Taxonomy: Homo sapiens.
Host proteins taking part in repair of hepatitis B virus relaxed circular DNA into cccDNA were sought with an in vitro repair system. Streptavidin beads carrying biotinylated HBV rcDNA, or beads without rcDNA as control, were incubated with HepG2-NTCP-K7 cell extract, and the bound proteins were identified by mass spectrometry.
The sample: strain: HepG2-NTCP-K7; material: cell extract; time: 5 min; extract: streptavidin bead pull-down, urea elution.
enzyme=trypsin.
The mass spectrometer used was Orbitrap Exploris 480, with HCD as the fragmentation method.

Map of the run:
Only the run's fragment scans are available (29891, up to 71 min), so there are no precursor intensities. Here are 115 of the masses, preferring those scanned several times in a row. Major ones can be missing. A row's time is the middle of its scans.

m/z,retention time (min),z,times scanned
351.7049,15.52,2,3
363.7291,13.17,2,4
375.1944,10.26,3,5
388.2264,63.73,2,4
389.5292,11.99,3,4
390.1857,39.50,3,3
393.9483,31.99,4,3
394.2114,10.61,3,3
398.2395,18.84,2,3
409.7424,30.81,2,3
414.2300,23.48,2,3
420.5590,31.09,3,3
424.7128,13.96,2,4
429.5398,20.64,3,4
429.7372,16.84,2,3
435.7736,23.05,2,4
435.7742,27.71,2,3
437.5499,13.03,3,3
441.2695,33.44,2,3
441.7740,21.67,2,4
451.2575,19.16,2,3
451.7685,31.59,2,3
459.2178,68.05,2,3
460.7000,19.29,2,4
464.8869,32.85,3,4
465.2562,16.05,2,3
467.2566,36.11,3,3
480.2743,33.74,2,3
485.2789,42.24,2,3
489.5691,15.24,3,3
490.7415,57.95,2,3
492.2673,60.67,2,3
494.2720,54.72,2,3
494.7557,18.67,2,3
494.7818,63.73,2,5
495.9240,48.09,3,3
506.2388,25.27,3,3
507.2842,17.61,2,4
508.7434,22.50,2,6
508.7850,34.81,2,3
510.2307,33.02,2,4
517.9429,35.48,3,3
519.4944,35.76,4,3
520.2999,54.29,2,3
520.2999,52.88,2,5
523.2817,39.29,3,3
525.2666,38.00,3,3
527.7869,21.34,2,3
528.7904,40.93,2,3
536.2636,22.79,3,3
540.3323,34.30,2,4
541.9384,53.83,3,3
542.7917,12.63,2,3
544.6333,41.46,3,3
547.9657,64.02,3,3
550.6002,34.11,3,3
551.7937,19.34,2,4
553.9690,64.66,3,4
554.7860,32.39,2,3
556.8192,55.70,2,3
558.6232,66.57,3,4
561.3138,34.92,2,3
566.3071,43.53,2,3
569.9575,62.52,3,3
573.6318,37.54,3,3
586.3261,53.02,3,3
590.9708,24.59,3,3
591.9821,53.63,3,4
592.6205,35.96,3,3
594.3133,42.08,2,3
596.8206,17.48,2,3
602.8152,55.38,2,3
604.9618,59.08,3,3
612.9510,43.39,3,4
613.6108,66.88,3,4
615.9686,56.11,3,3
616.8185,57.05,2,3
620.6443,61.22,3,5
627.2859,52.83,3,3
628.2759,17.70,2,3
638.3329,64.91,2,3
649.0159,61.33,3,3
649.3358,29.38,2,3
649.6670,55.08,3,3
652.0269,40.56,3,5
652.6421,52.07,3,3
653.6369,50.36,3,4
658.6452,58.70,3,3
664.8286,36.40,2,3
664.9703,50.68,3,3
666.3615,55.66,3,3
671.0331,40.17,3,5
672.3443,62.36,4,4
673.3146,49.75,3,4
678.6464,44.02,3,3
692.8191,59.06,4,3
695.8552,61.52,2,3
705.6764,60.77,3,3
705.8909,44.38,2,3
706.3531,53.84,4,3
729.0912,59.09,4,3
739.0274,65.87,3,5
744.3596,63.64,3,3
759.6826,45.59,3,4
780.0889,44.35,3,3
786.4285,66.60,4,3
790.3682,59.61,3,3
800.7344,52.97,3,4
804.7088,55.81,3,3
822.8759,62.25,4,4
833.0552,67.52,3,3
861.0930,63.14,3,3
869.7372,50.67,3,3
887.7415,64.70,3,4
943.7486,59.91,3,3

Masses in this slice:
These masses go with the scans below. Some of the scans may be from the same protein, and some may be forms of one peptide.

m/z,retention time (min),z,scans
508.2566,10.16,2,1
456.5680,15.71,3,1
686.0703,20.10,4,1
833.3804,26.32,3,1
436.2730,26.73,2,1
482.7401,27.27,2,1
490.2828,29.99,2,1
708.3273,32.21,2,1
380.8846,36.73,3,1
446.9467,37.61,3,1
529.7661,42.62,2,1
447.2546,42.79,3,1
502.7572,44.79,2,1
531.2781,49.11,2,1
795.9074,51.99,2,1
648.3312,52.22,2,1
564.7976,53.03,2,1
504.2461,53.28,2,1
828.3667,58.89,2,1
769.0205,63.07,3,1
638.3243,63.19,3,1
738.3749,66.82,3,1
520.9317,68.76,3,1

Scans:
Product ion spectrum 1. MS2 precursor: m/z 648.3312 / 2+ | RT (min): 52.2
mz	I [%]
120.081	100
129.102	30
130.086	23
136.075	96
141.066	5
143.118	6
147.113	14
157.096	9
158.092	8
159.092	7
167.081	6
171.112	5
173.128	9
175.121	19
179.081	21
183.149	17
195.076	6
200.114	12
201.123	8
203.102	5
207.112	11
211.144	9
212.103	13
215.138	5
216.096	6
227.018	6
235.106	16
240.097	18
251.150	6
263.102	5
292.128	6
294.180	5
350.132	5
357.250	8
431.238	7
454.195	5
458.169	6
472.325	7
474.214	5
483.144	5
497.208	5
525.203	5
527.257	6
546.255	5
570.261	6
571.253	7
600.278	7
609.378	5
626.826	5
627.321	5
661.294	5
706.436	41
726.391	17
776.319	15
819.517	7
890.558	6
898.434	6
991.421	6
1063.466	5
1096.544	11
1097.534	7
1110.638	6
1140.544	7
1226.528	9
Ranking: {"[Carbamyl]-RPTGDFGFSLR": "30%"}
Interpreted peaks: {"y1": 175.121, "y6": 726.391, "y8": 898.434, "y10": 1096.544, "b1": 200.114, "b5": 570.261, "y1-NH3": 158.092, "b9-NH3": 991.421, "int. GFS": 292.128, "imm F": 120.081}

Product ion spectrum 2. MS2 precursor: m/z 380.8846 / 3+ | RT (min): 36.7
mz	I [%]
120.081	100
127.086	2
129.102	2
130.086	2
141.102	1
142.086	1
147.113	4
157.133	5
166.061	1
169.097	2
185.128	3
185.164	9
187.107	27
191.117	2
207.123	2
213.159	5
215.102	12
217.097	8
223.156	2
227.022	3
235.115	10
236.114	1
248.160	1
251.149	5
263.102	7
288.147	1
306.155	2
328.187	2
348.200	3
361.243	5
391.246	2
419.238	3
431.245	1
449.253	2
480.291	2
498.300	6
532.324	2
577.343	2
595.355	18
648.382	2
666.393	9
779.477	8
Ranking: {"FDVLAPHLTK": "99%"}
Interpreted peaks: {"y1": 147.113, "y2": 248.160, "y3": 361.243, "y4": 498.300, "y5": 595.355, "y6": 666.393, "y7": 779.477, "b2": 263.102, "y1-H2O": 129.102, "y1-NH3": 130.086, "y4-H2O": 480.291, "y5-H2O": 577.343, "y6-H2O": 648.382, "int. AP-CO": 141.102, "int. LA-CO": 157.133, "int. AP": 169.097, "int. LA": 185.128, "int. VL-CO": 185.164, "int. DV-CO": 187.107, "int. VL": 213.159, "int. DV": 215.102, "int. HL-CO": 223.156, "int. HL": 251.149, "int. APH": 306.155, "int. DVL": 328.187, "int. PHL": 348.200, "int. LAPH": 419.238, "int. PHLT": 449.253, "imm F": 120.081}

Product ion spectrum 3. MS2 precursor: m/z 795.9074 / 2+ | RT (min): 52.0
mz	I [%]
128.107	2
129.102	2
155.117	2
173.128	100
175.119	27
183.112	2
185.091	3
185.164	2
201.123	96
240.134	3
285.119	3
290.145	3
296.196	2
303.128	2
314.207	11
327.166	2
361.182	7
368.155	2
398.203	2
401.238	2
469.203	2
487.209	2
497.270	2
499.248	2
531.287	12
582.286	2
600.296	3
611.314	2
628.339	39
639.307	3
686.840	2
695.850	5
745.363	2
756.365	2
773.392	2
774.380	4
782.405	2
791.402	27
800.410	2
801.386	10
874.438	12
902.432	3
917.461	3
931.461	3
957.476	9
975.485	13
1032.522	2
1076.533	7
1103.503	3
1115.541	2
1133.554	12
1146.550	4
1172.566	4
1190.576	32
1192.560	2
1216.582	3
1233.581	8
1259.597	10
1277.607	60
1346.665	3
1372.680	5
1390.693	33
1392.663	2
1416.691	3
Ranking: {"TVLDSGISE[Carbamidomethyl]VRSDR": "20%", "TVLSDGISE[Carbamidomethyl]VRSDR": "10%", "TVLDSGISEVRSD[Carbamidomethyl]R": "5%"}
Interpreted peaks for the first candidate: {"y1": 175.119, "y2": 290.145, "y11": 1277.607, "y11 2+": 639.307, "y12": 1390.693, "y12 2+": 695.850, "b2": 201.123, "b3": 314.207, "b13": 1416.691, "y6-NH3": 801.386, "y11-H2O": 1259.597, "y12-H2O": 1372.680, "y12-H2O 2+": 686.840, "b2-H2O": 183.112, "b3-H2O": 296.196, "a2": 173.128}

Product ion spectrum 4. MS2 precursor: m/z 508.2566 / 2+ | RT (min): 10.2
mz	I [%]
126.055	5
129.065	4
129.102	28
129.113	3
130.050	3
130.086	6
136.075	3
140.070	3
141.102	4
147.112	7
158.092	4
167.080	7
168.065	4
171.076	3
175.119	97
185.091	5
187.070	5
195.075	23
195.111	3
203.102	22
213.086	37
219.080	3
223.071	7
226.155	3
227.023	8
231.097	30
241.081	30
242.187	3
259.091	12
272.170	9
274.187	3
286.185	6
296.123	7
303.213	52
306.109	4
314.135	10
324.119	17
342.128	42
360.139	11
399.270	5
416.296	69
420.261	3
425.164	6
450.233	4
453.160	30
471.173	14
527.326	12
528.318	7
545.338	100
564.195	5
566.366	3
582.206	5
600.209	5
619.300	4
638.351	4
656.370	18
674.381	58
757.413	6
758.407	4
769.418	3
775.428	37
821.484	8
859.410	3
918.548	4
Ranking: {"EE[Dehydrated]TEELKR": "55%", "E[Dehydrated]ETEELKR": "35%"}
These differ only in where the modification sits.
Interpreted peaks for the first candidate: {"y1": 175.119, "y2": 303.213, "y3": 416.296, "y4": 545.338, "y5": 674.381, "y6": 775.428, "b2": 241.081, "b3": 342.128, "b4": 471.173, "b5": 600.209, "y1-NH3": 158.092, "y2-NH3": 286.185, "y3-NH3": 399.270, "y4-H2O": 527.326, "y4-NH3": 528.318, "y5-H2O": 656.370, "y6-H2O": 757.413, "y6-NH3": 758.407, "b2-H2O": 223.071, "b3-H2O": 324.119, "b4-H2O": 453.160, "b5-H2O": 582.206, "a2": 213.086, "a3": 314.135, "int. TE-CO": 203.102, "int. TE": 231.097, "int. LK": 242.187, "int. EE": 259.091, "int. TEE": 360.139, "imm R": 129.113}

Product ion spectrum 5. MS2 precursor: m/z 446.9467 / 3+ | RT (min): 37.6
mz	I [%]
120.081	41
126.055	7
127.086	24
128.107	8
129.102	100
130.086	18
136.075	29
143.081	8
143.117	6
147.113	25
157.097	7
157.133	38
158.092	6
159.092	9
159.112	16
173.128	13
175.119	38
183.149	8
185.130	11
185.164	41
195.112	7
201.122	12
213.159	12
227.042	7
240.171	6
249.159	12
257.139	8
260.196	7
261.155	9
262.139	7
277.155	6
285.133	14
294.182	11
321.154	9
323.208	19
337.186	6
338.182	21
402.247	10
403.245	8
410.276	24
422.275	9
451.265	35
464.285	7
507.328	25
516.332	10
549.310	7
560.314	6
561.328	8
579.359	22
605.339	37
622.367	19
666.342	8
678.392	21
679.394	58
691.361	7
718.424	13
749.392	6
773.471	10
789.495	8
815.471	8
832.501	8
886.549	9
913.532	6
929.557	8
Ranking: {"ALKPPPIK[Carbamyl]LYR": "90%"}
Interpreted peaks: {"y1": 175.119, "y2": 338.182, "y3": 451.265, "y4": 622.367, "y6": 832.501, "y7": 929.557, "b2": 185.130, "b4": 410.276, "b5": 507.328, "y1-NH3": 158.092, "y2-NH3": 321.154, "y4-NH3": 605.339, "y5-NH3": 718.424, "y6-NH3": 815.471, "b6-NH3 2+": 294.182, "a2": 157.133, "int. KPP": 323.208, "imm Y": 136.075}

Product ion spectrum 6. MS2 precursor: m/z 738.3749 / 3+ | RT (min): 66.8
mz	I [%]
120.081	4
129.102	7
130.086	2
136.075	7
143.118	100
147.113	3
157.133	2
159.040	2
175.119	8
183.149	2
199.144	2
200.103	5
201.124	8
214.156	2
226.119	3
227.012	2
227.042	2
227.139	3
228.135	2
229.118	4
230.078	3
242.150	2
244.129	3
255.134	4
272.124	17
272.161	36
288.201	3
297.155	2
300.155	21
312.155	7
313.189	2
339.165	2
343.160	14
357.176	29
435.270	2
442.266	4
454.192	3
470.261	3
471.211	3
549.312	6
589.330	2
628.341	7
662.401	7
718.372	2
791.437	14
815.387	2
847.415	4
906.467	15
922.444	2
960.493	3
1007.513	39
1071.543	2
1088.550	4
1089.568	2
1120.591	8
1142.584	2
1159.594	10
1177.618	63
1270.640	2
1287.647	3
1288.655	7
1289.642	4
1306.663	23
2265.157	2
Ranking: {"[Carbamyl]-DLAQINDLQAQLEEANKEK": "40%"}
Interpreted peaks: {"y1": 147.113, "y5": 589.330, "y6": 718.372, "y7": 847.415, "y8": 960.493, "y9": 1088.550, "y10": 1159.594, "y11": 1287.647, "b1": 159.040, "b2": 272.124, "b3": 343.160, "y1-H2O": 129.102, "y1-NH3": 130.086, "b4-NH3": 454.192, "a2": 244.129}

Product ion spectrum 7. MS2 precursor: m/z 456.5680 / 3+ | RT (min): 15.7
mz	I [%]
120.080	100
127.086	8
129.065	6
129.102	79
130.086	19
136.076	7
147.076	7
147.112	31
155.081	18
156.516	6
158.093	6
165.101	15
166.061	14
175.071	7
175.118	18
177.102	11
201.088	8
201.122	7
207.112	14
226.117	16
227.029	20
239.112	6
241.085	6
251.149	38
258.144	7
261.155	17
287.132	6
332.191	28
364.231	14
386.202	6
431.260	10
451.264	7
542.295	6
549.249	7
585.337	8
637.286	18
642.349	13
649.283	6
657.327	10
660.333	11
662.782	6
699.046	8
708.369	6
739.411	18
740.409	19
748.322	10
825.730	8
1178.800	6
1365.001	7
Ranking: {"IHISQEDNVANK": "99%"}
Interpreted peaks: {"y1": 147.112, "y2": 261.155, "y3": 332.191, "y4": 431.260, "y6": 660.333, "b2": 251.149, "b3": 364.231, "b4": 451.264, "b6": 708.369, "y1-H2O": 129.102, "y1-NH3": 130.086}

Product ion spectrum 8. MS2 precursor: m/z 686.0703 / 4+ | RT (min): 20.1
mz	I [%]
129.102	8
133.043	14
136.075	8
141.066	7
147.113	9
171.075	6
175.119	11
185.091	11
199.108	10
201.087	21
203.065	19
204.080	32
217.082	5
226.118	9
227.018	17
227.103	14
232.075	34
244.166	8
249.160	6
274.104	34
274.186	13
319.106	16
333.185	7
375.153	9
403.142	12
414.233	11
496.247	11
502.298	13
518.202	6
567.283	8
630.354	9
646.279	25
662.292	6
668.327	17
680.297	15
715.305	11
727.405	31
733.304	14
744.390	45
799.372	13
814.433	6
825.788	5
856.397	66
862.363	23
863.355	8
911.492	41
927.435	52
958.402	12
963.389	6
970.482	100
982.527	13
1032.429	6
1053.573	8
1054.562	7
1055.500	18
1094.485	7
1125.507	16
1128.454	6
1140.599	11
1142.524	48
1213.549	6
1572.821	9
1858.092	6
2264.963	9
Ranking: {"SRDESASETSTPSEHSAAPSPQVEVR": "99%"}
Interpreted peaks: {"y1": 175.119, "y2": 274.186, "y4": 502.298, "y5": 630.354, "y6": 727.405, "y7": 814.433, "y8": 911.492, "y9": 982.527, "y10": 1053.573, "y11": 1140.599, "b6": 646.279, "b7": 733.304, "b8": 862.363, "b9": 963.389, "b25 3+": 856.397, "b7-H2O": 715.305, "b10-H2O": 1032.429, "int. ESAS": 375.153, "int. DESA": 403.142}

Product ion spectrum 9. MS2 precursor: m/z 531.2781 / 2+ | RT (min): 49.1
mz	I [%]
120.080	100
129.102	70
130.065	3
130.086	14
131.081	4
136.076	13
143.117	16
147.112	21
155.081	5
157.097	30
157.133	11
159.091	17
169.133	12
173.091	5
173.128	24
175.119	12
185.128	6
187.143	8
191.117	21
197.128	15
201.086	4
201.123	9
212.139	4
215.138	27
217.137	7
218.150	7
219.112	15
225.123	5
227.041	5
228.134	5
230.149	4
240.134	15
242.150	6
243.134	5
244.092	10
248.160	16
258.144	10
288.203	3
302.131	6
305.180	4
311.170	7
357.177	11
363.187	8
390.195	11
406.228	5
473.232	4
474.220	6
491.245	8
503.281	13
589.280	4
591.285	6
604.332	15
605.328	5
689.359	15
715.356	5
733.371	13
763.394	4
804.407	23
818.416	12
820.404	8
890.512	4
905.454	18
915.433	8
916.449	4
Ranking: {"[Carbamyl]-LTAELQDTK": "90%"}
Interpreted peaks: {"y1": 147.112, "y2": 248.160, "y3": 363.187, "y4": 491.245, "y5": 604.332, "y6": 733.371, "y7": 804.407, "y8": 905.454, "b1": 157.097, "b2": 258.144, "b8": 915.433, "y1-NH3": 130.086, "y4-H2O": 473.232, "y4-NH3": 474.220, "y6-H2O": 715.356, "b2-H2O": 240.134, "b3-H2O": 311.170, "a1": 129.102, "a2": 230.149, "int. TAE": 302.131, "int. LQD": 357.177}

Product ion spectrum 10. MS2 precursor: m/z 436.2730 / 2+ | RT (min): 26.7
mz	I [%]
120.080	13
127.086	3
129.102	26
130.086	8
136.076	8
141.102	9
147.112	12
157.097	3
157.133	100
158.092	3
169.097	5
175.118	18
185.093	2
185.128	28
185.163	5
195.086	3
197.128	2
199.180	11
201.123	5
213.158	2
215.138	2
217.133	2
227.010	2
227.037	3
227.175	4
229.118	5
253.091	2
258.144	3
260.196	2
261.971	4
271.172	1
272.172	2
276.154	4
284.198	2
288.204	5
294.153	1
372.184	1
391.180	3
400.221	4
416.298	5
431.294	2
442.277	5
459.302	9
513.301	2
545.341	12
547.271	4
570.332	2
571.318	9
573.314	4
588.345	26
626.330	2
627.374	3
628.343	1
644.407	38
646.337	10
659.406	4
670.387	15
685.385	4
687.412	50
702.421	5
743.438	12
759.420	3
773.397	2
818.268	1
Ranking: {"AIVEK[Carbamyl]LR": "90%"}
Interpreted peaks: {"y1": 175.118, "y2": 288.204, "y3": 459.302, "y4": 588.345, "y5": 687.412, "b2": 185.128, "b3": 284.198, "y1-NH3": 158.092, "y2-NH3": 271.172, "y3-NH3": 442.277, "y4-H2O": 570.332, "y4-NH3": 571.318, "y5-NH3": 670.387, "a2": 157.133, "int. IV-CO": 185.163, "int. VE-CO": 201.123, "int. IV": 213.158, "int. VE": 229.118, "int. VEK[Carbamyl]": 400.221, "int. IVEK[Carbamyl]": 513.301}

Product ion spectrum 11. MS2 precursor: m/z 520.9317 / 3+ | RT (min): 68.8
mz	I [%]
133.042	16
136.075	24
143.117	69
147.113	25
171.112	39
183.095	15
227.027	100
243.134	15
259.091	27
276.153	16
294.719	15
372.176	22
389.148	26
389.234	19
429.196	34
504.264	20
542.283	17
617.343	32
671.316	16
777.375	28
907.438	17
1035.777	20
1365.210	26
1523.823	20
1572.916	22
Ranking: {"AVEELLEC[Carbamidomethyl]LDLEK": "99%"}
Interpreted peaks: {"y1": 147.113, "y2": 276.153, "y3": 389.234, "y4": 504.264, "y5": 617.343, "y6": 777.375, "b2": 171.112, "b4": 429.196, "b5": 542.283, "a2": 143.117, "int. EL": 243.134, "int. EE": 259.091, "int. EEL": 372.176, "int. C[Carbamidomethyl]LD": 389.148, "imm C(cam)": 133.042}

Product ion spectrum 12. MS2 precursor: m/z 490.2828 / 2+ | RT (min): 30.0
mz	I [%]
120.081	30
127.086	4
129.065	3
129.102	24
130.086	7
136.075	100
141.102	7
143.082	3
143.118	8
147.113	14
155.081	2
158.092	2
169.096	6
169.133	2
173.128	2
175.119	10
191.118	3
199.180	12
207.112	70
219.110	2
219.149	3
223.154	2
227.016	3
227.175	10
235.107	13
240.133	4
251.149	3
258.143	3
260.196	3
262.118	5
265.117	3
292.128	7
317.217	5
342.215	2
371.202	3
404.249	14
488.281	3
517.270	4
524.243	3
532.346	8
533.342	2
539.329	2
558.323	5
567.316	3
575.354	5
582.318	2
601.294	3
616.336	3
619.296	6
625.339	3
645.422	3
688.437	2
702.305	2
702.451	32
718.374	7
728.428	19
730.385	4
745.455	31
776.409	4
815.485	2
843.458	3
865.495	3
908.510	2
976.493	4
Ranking: {"AYGLK[Carbamyl]SGLK": "90%"}
Interpreted peaks: {"y1": 147.113, "y2": 260.196, "y3": 317.217, "y4": 404.249, "y5": 575.354, "y6": 688.437, "y7": 745.455, "y8": 908.510, "b2": 235.107, "b3": 292.128, "y1-H2O": 129.102, "y1-NH3": 130.086, "y5-NH3": 558.323, "y7-NH3": 728.428, "a2": 207.112, "int. SGL-H2O": 240.133, "int. SGL": 258.143, "int. GLK[Carbamyl]": 342.215, "imm Y": 136.075}

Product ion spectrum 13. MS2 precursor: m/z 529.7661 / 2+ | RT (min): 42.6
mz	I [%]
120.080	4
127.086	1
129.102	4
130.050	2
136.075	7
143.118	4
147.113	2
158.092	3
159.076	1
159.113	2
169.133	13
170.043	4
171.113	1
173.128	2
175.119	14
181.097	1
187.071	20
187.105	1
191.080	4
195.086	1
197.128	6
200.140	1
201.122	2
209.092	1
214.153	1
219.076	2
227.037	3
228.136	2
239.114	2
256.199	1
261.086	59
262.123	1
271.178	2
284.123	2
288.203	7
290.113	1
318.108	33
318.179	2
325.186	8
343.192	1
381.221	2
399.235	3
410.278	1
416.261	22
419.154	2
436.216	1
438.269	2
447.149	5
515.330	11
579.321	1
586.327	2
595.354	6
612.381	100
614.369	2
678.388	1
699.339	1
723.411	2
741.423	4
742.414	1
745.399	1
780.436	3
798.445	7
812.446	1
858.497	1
Ranking: {"EGMEIPNLR": "75%", "EGMEPINLR": "20%"}
The order of two neighbouring residues is in doubt.
Interpreted peaks for the first candidate: {"y1": 175.119, "y2": 288.203, "y5": 612.381, "y6": 741.423, "b2": 187.071, "b3": 318.108, "b4": 447.149, "y1-NH3": 158.092, "y2-NH3": 271.178, "y5-NH3": 595.354, "y6-H2O": 723.411, "a2": 159.076, "a3": 290.113, "int. NL-CO": 200.140, "int. NL": 228.136, "int. IPN": 325.186, "int. IPNL": 438.269}

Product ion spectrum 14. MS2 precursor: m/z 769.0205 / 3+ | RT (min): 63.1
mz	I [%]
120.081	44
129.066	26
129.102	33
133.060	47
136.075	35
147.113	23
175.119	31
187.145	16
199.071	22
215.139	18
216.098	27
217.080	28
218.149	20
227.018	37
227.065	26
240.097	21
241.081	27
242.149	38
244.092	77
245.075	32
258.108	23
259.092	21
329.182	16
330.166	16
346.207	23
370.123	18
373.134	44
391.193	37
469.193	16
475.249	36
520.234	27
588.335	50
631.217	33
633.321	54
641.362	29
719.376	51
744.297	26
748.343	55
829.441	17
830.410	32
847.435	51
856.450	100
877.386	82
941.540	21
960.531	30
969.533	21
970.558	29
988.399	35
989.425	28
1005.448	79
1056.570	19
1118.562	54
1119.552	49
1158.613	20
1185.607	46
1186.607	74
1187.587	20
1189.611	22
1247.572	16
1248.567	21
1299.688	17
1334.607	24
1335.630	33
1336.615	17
Ranking: {"DQEEELDEQAGTIQMLEQAK": "99%"}
Interpreted peaks: {"y1": 147.113, "y2": 218.149, "y3": 346.207, "y4": 475.249, "y5": 588.335, "y6": 719.376, "y7": 847.435, "y8": 960.531, "y11": 1189.611, "b2": 244.092, "b3": 373.134, "b5": 631.217, "b6": 744.297, "y1-H2O": 129.102, "y3-NH3": 329.182, "y7-NH3": 830.410, "y12-H2O": 1299.688, "b2-NH3": 227.065, "a2": 216.098}

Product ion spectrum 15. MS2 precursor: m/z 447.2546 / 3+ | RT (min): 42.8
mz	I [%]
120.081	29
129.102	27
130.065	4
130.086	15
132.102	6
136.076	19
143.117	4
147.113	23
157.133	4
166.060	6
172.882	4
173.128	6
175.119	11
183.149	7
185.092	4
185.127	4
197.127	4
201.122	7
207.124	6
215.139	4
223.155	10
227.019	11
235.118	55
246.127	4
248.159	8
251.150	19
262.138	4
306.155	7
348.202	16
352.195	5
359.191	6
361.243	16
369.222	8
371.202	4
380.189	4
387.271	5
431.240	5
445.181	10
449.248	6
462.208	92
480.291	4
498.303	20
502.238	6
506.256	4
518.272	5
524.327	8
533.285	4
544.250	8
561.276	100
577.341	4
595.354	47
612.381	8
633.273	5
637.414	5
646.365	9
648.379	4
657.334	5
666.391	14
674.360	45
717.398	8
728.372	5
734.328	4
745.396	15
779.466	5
Compared with scan 2, this peptide measures about 199.11 Da heavier. Shared peaks include scan 2's y1, y2, y3, y4, y5 and y6. Shifted by that mass: that scan's b2 to 462.208 (b3 here).
Ranking: {"[Carbamyl]-RFDVLAPHLTK": "85%"}
Interpreted peaks: {"y1": 147.113, "y2": 248.159, "y3": 361.243, "y4": 498.303, "y5": 595.354, "y6": 666.391, "b3": 462.208, "b4": 561.276, "b5": 674.360, "b6": 745.396, "y1-H2O": 129.102, "y1-NH3": 130.086, "y4-H2O": 480.291, "y5-H2O": 577.341, "y6-H2O": 648.379, "b3-NH3": 445.181, "b4-NH3": 544.250, "b5-NH3": 657.334, "b6-NH3": 728.372, "a4": 533.285, "a5": 646.365, "a6": 717.398, "int. LA-CO": 157.133, "int. LA": 185.127, "int. LT-H2O": 197.127, "int. PH-CO": 207.124, "int. LT": 215.139, "int. HL-CO": 223.155, "int. PH": 235.118, "int. HL": 251.150, "int. APH": 306.155, "int. PHL": 348.202, "int. HLT": 352.195, "int. PHLT": 449.248, "imm F": 120.081}

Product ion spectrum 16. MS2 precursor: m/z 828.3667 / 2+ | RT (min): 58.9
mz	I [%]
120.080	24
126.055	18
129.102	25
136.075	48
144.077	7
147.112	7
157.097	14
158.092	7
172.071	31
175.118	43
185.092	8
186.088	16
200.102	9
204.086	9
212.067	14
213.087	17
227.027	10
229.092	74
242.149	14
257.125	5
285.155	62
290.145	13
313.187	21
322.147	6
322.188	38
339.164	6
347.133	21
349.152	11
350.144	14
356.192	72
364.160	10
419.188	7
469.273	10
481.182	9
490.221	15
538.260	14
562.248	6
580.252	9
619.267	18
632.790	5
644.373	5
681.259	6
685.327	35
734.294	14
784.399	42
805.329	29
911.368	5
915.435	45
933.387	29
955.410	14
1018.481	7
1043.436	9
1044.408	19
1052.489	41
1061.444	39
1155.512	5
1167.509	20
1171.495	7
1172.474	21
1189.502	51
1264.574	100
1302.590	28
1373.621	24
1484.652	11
Ranking: {"[Carbamyl]-QGYPDHMVFSEFR": "85%"}
Interpreted peaks: {"y1": 175.118, "y2": 322.188, "y4": 538.260, "y5": 685.327, "y6": 784.399, "y7": 915.435, "y8": 1052.489, "y10": 1264.574, "y10 2+": 632.790, "y12": 1484.652, "b1": 172.071, "b2": 229.092, "y1-NH3": 158.092, "b2-NH3": 212.067, "a1": 144.077, "a3": 364.160, "int. PD-CO": 185.092, "int. PD": 213.087, "int. PDH": 350.144, "int. PDHM": 481.182, "int. PDHMV": 580.252, "imm F": 120.080, "imm Y": 136.075}

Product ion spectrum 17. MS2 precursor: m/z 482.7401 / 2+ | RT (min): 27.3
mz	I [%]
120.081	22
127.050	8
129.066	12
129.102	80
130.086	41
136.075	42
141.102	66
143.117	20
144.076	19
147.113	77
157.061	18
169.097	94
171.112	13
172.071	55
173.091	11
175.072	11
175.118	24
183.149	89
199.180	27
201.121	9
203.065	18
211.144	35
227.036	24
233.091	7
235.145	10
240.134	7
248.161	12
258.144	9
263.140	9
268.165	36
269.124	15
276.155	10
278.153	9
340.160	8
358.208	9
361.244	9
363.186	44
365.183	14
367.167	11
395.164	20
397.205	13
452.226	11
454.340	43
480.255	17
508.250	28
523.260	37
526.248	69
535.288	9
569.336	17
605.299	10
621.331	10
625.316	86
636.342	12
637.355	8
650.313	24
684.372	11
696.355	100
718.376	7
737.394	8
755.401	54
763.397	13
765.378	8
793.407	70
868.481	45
Ranking: {"[Carbamyl]-GAPAVYSEK": "90%"}
Interpreted peaks: {"y1": 147.113, "y2": 276.155, "y3": 363.186, "y4": 526.248, "y5": 625.316, "y6": 696.355, "y7": 793.407, "y7 2+": 397.205, "b2": 172.071, "b3": 269.124, "b4": 340.160, "y1-H2O": 129.102, "y1-NH3": 130.086, "y2-H2O": 258.144, "a2": 144.076, "int. APA": 240.134, "int. PAV": 268.165, "imm Y": 136.075}

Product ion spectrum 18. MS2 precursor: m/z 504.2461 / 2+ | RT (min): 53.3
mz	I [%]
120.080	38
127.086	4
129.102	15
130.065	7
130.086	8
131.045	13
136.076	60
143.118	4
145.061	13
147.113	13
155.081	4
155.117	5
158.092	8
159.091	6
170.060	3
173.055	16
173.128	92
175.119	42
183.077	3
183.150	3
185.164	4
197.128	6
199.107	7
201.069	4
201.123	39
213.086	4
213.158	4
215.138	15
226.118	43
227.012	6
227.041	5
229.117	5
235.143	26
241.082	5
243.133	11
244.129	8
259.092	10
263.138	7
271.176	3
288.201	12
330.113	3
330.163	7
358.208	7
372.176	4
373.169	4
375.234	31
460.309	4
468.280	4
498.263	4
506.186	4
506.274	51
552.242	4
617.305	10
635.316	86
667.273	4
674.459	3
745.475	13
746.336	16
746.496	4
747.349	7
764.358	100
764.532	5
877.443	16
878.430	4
Ranking: {"[Carbamyl]-SLEEMSLR": "90%"}
Interpreted peaks: {"y1": 175.119, "y2": 288.201, "y3": 375.234, "y4": 506.274, "y5": 635.316, "y6": 764.358, "y7": 877.443, "b1": 131.045, "b2": 244.129, "b3": 373.169, "y1-NH3": 158.092, "y2-NH3": 271.176, "y3-NH3": 358.208, "y5-H2O": 617.305, "b2-H2O": 226.118, "int. SL-CO": 173.128, "int. SL": 201.123, "int. LE-CO": 215.138, "int. EE-H2O": 241.082, "int. LE": 243.133, "int. EE": 259.092, "int. LEE": 372.176}

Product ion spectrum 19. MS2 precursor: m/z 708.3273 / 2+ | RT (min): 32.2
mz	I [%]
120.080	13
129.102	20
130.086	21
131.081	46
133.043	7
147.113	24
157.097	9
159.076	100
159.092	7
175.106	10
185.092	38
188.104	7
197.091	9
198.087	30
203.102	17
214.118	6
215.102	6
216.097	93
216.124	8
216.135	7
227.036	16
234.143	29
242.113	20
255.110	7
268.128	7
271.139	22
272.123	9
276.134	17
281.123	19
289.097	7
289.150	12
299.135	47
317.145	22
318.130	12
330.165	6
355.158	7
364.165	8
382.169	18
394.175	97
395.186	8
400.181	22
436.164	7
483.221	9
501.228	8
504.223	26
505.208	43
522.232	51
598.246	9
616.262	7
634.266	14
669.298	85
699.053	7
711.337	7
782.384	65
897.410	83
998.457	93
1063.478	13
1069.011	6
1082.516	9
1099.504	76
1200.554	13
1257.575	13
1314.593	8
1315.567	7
Ranking: {"TGGTTTDLFQC[Carbamidomethyl]SK": "99%"}
Interpreted peaks: {"y1": 147.113, "y2": 234.143, "y3": 394.175, "y4": 522.232, "y5": 669.298, "y6": 782.384, "y7": 897.410, "y8": 998.457, "y9": 1099.504, "y10": 1200.554, "y11": 1257.575, "y12": 1314.593, "b2": 159.076, "b3": 216.097, "b4": 317.145, "b7": 634.266, "y1-H2O": 129.102, "y1-NH3": 130.086, "y2-H2O": 216.135, "y4-H2O": 504.223, "y4-NH3": 505.208, "b3-H2O": 198.087, "b4-H2O": 299.135, "b5-H2O": 400.181, "b6-H2O": 501.228, "b7-H2O": 616.262, "a2": 131.081, "a3": 188.104, "a4": 289.150, "int. TT-CO": 175.106, "int. TT-H2O": 185.092, "int. TT": 203.102, "int. FQ": 276.134, "int. QC[Carbamidomethyl]": 289.097, "int. TTD": 318.130, "int. TDL": 330.165, "int. FQC[Carbamidomethyl]": 436.164, "imm F": 120.080, "imm C(cam)": 133.043}

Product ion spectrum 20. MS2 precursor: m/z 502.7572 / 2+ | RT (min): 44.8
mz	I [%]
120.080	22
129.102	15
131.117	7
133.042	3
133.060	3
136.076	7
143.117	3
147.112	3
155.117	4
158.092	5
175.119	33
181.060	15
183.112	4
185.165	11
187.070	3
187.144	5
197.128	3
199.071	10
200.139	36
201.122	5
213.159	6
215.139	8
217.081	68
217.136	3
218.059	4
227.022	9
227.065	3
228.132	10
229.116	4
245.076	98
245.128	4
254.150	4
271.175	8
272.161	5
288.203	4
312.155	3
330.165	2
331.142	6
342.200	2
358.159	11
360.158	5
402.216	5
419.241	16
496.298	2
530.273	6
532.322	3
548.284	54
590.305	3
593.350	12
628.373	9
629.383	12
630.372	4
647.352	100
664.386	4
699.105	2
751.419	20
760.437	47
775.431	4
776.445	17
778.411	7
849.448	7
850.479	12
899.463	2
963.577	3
Ranking: {"DEIVEMIR": "99%"}
Interpreted peaks: {"y1": 175.119, "y2": 288.203, "y3": 419.241, "y4": 548.284, "y5": 647.352, "y6": 760.437, "b2": 245.076, "b3": 358.159, "y1-NH3": 158.092, "y2-NH3": 271.175, "y3-NH3": 402.216, "y4-H2O": 530.273, "b2-H2O": 227.065, "a2": 217.081, "a3": 330.165, "int. IV-CO": 185.165, "int. VE-CO": 201.122, "int. IV": 213.159, "int. VE": 229.116, "int. EIV": 342.200, "int. VEM": 360.158}

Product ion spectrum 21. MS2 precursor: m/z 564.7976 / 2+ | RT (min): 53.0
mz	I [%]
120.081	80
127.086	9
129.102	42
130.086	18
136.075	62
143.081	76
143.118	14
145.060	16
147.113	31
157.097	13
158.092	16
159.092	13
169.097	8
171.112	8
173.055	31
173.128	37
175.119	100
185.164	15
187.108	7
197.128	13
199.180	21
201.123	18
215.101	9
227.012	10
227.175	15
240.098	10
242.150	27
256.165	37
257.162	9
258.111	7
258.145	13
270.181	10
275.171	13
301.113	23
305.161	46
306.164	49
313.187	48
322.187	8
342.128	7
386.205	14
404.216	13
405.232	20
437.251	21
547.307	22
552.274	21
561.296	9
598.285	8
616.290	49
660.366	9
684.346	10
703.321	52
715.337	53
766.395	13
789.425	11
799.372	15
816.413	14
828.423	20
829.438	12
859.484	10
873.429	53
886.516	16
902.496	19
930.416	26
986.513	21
Ranking: {"[Carbamyl]-VLGISPDEQK": "90%"}
Interpreted peaks: {"y1": 147.113, "y2": 275.171, "y3": 404.216, "y5": 616.290, "y6": 703.321, "y7": 816.413, "y8": 873.429, "y9": 986.513, "b1": 143.081, "b2": 256.165, "b3": 313.187, "y1-H2O": 129.102, "y1-NH3": 130.086, "y2-H2O": 257.162, "y2-NH3": 258.145, "y3-H2O": 386.205, "y5-H2O": 598.285, "int. PDE": 342.128}

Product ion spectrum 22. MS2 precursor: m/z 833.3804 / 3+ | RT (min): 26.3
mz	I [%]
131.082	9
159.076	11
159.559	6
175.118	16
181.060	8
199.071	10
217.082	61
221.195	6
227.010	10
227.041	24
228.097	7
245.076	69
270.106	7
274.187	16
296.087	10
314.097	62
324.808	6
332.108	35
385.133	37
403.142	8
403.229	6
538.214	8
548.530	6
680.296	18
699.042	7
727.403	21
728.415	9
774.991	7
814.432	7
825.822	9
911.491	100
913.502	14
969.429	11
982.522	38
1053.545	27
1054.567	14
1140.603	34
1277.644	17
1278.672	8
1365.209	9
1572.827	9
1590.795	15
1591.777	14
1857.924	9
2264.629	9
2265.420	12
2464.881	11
Relative to scan 8, this peptide measures about 243.13 Da lighter. Recurring here: that scan's y1, y2, y6, y7, y8, y9 and y11. Shifted by that mass: that scan's b6 to 403.142 (b4 here).
Ranking: {"DESASETSTPSEHSAAPSPQVEVR": "99%"}
Interpreted peaks: {"y1": 175.118, "y2": 274.187, "y3": 403.229, "y6": 727.403, "y7": 814.432, "y8": 911.491, "y9": 982.522, "y11": 1140.603, "y12": 1277.644, "y15": 1590.795, "b2": 245.076, "b3": 332.108, "b4": 403.142, "b3-H2O": 314.097, "b4-H2O": 385.133, "a2": 217.082, "int. SA-CO": 131.082, "int. SA": 159.076}

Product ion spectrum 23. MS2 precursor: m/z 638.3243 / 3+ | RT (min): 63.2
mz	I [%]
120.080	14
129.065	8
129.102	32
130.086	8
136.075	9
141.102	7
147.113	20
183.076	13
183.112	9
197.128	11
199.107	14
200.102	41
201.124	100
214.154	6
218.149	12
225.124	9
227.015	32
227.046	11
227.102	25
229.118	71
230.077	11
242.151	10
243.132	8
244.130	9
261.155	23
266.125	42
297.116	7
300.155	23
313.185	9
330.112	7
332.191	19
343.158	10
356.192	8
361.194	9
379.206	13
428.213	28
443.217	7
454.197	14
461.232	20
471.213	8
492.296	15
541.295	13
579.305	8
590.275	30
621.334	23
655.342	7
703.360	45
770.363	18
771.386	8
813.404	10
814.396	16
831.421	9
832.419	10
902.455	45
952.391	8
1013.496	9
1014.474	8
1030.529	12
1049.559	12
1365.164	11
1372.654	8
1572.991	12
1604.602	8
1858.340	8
Ranking: {"DLAQINDLQAQLEEANK": "99%"}
Interpreted peaks: {"y1": 147.113, "y2": 261.155, "y3": 332.191, "y4": 461.232, "y5": 590.275, "y6": 703.360, "y7": 831.421, "y8": 902.455, "y9": 1030.529, "y12": 1372.654, "b2": 229.118, "b3": 300.155, "b4": 428.213, "b5": 541.295, "b6": 655.342, "b7": 770.363, "y1-H2O": 129.102, "y1-NH3": 130.086, "y2-NH3": 244.130, "y4-H2O": 443.217, "y7-H2O": 813.404, "y7-NH3": 814.396, "y9-NH3": 1013.496, "a2": 201.124, "int. AQ": 200.102, "int. QI-CO": 214.154, "int. LE-H2O": 225.124, "int. ND": 230.077, "int. QI": 242.151, "int. LE": 243.132, "int. LAQ": 313.185, "int. IND": 343.158, "int. QIN": 356.192, "y7 13C": 832.419}

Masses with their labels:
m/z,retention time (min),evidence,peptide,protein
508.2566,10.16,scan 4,EE[Dehydrated]TEELKR (site uncertain),XRCC6
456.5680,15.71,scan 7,IHISQEDNVANK,BAZ1A
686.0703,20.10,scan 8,SRDESASETSTPSEHSAAPSPQVEVR,MYO18A
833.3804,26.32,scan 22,DESASETSTPSEHSAAPSPQVEVR,MYO18A
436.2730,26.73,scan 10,AIVEK[Carbamyl]LR,XRCC6
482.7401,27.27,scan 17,[Carbamyl]-GAPAVYSEK,MYO18A
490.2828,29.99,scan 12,AYGLK[Carbamyl]SGLK,XRCC6
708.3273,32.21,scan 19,TGGTTTDLFQC[Carbamidomethyl]SK,TCEA3
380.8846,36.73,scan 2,FDVLAPHLTK,MYO18A
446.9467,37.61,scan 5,ALKPPPIK[Carbamyl]LYR,XRCC6
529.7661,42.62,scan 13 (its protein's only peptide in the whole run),EGMEIPNLR (uncertain),"VPS41, if the peptide is right (rests on one peptide)"
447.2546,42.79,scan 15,[Carbamyl]-RFDVLAPHLTK,MYO18A
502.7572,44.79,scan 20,DEIVEMIR,MYO18A
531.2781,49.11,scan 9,[Carbamyl]-LTAELQDTK,MYO18A
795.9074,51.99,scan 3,TVLDSGISE[Carbamidomethyl]VRSDR (only a guess),"CRYAA, if the peptide is right"
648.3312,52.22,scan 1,[Carbamyl]-RPTGDFGFSLR (only a guess),"MYO18A, if the peptide is right"
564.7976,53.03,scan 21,[Carbamyl]-VLGISPDEQK,MYO18A
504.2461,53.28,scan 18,[Carbamyl]-SLEEMSLR,MYO18A
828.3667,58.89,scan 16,[Carbamyl]-QGYPDHMVFSEFR,MYO18A
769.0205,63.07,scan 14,DQEEELDEQAGTIQMLEQAK,MYO18A
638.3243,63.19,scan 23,DLAQINDLQAQLEEANK,MYO18A
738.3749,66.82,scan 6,[Carbamyl]-DLAQINDLQAQLEEANKEK (only a guess),"MYO18A, if the peptide is right"
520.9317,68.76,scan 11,AVEELLEC[Carbamidomethyl]LDLEK,MYO18A

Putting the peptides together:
- Scans 2, 8, 9, 11, 14, 15, 16, 17, 18, 20, 21, 22 and 23: 13 peptides of Unconventional myosin-XVIIIa (MYO18A, Q92614). These scans cover residues 35-42, 145-170, 290-297, 449-457, 651-660, 1110-1122, 1124-1134, 1148-1160, 1435-1443, 1553-1572 and 1772-1788 of its 2054 residues. Scans 1 and 6 may belong here too.
- Scans 4, 5, 10 and 12: 4 peptides of X-ray repair cross-complementing protein 6 (XRCC6, P12956). These scans cover residues 280-290, 332-339, 464-470 and 587-595 of its 609 residues.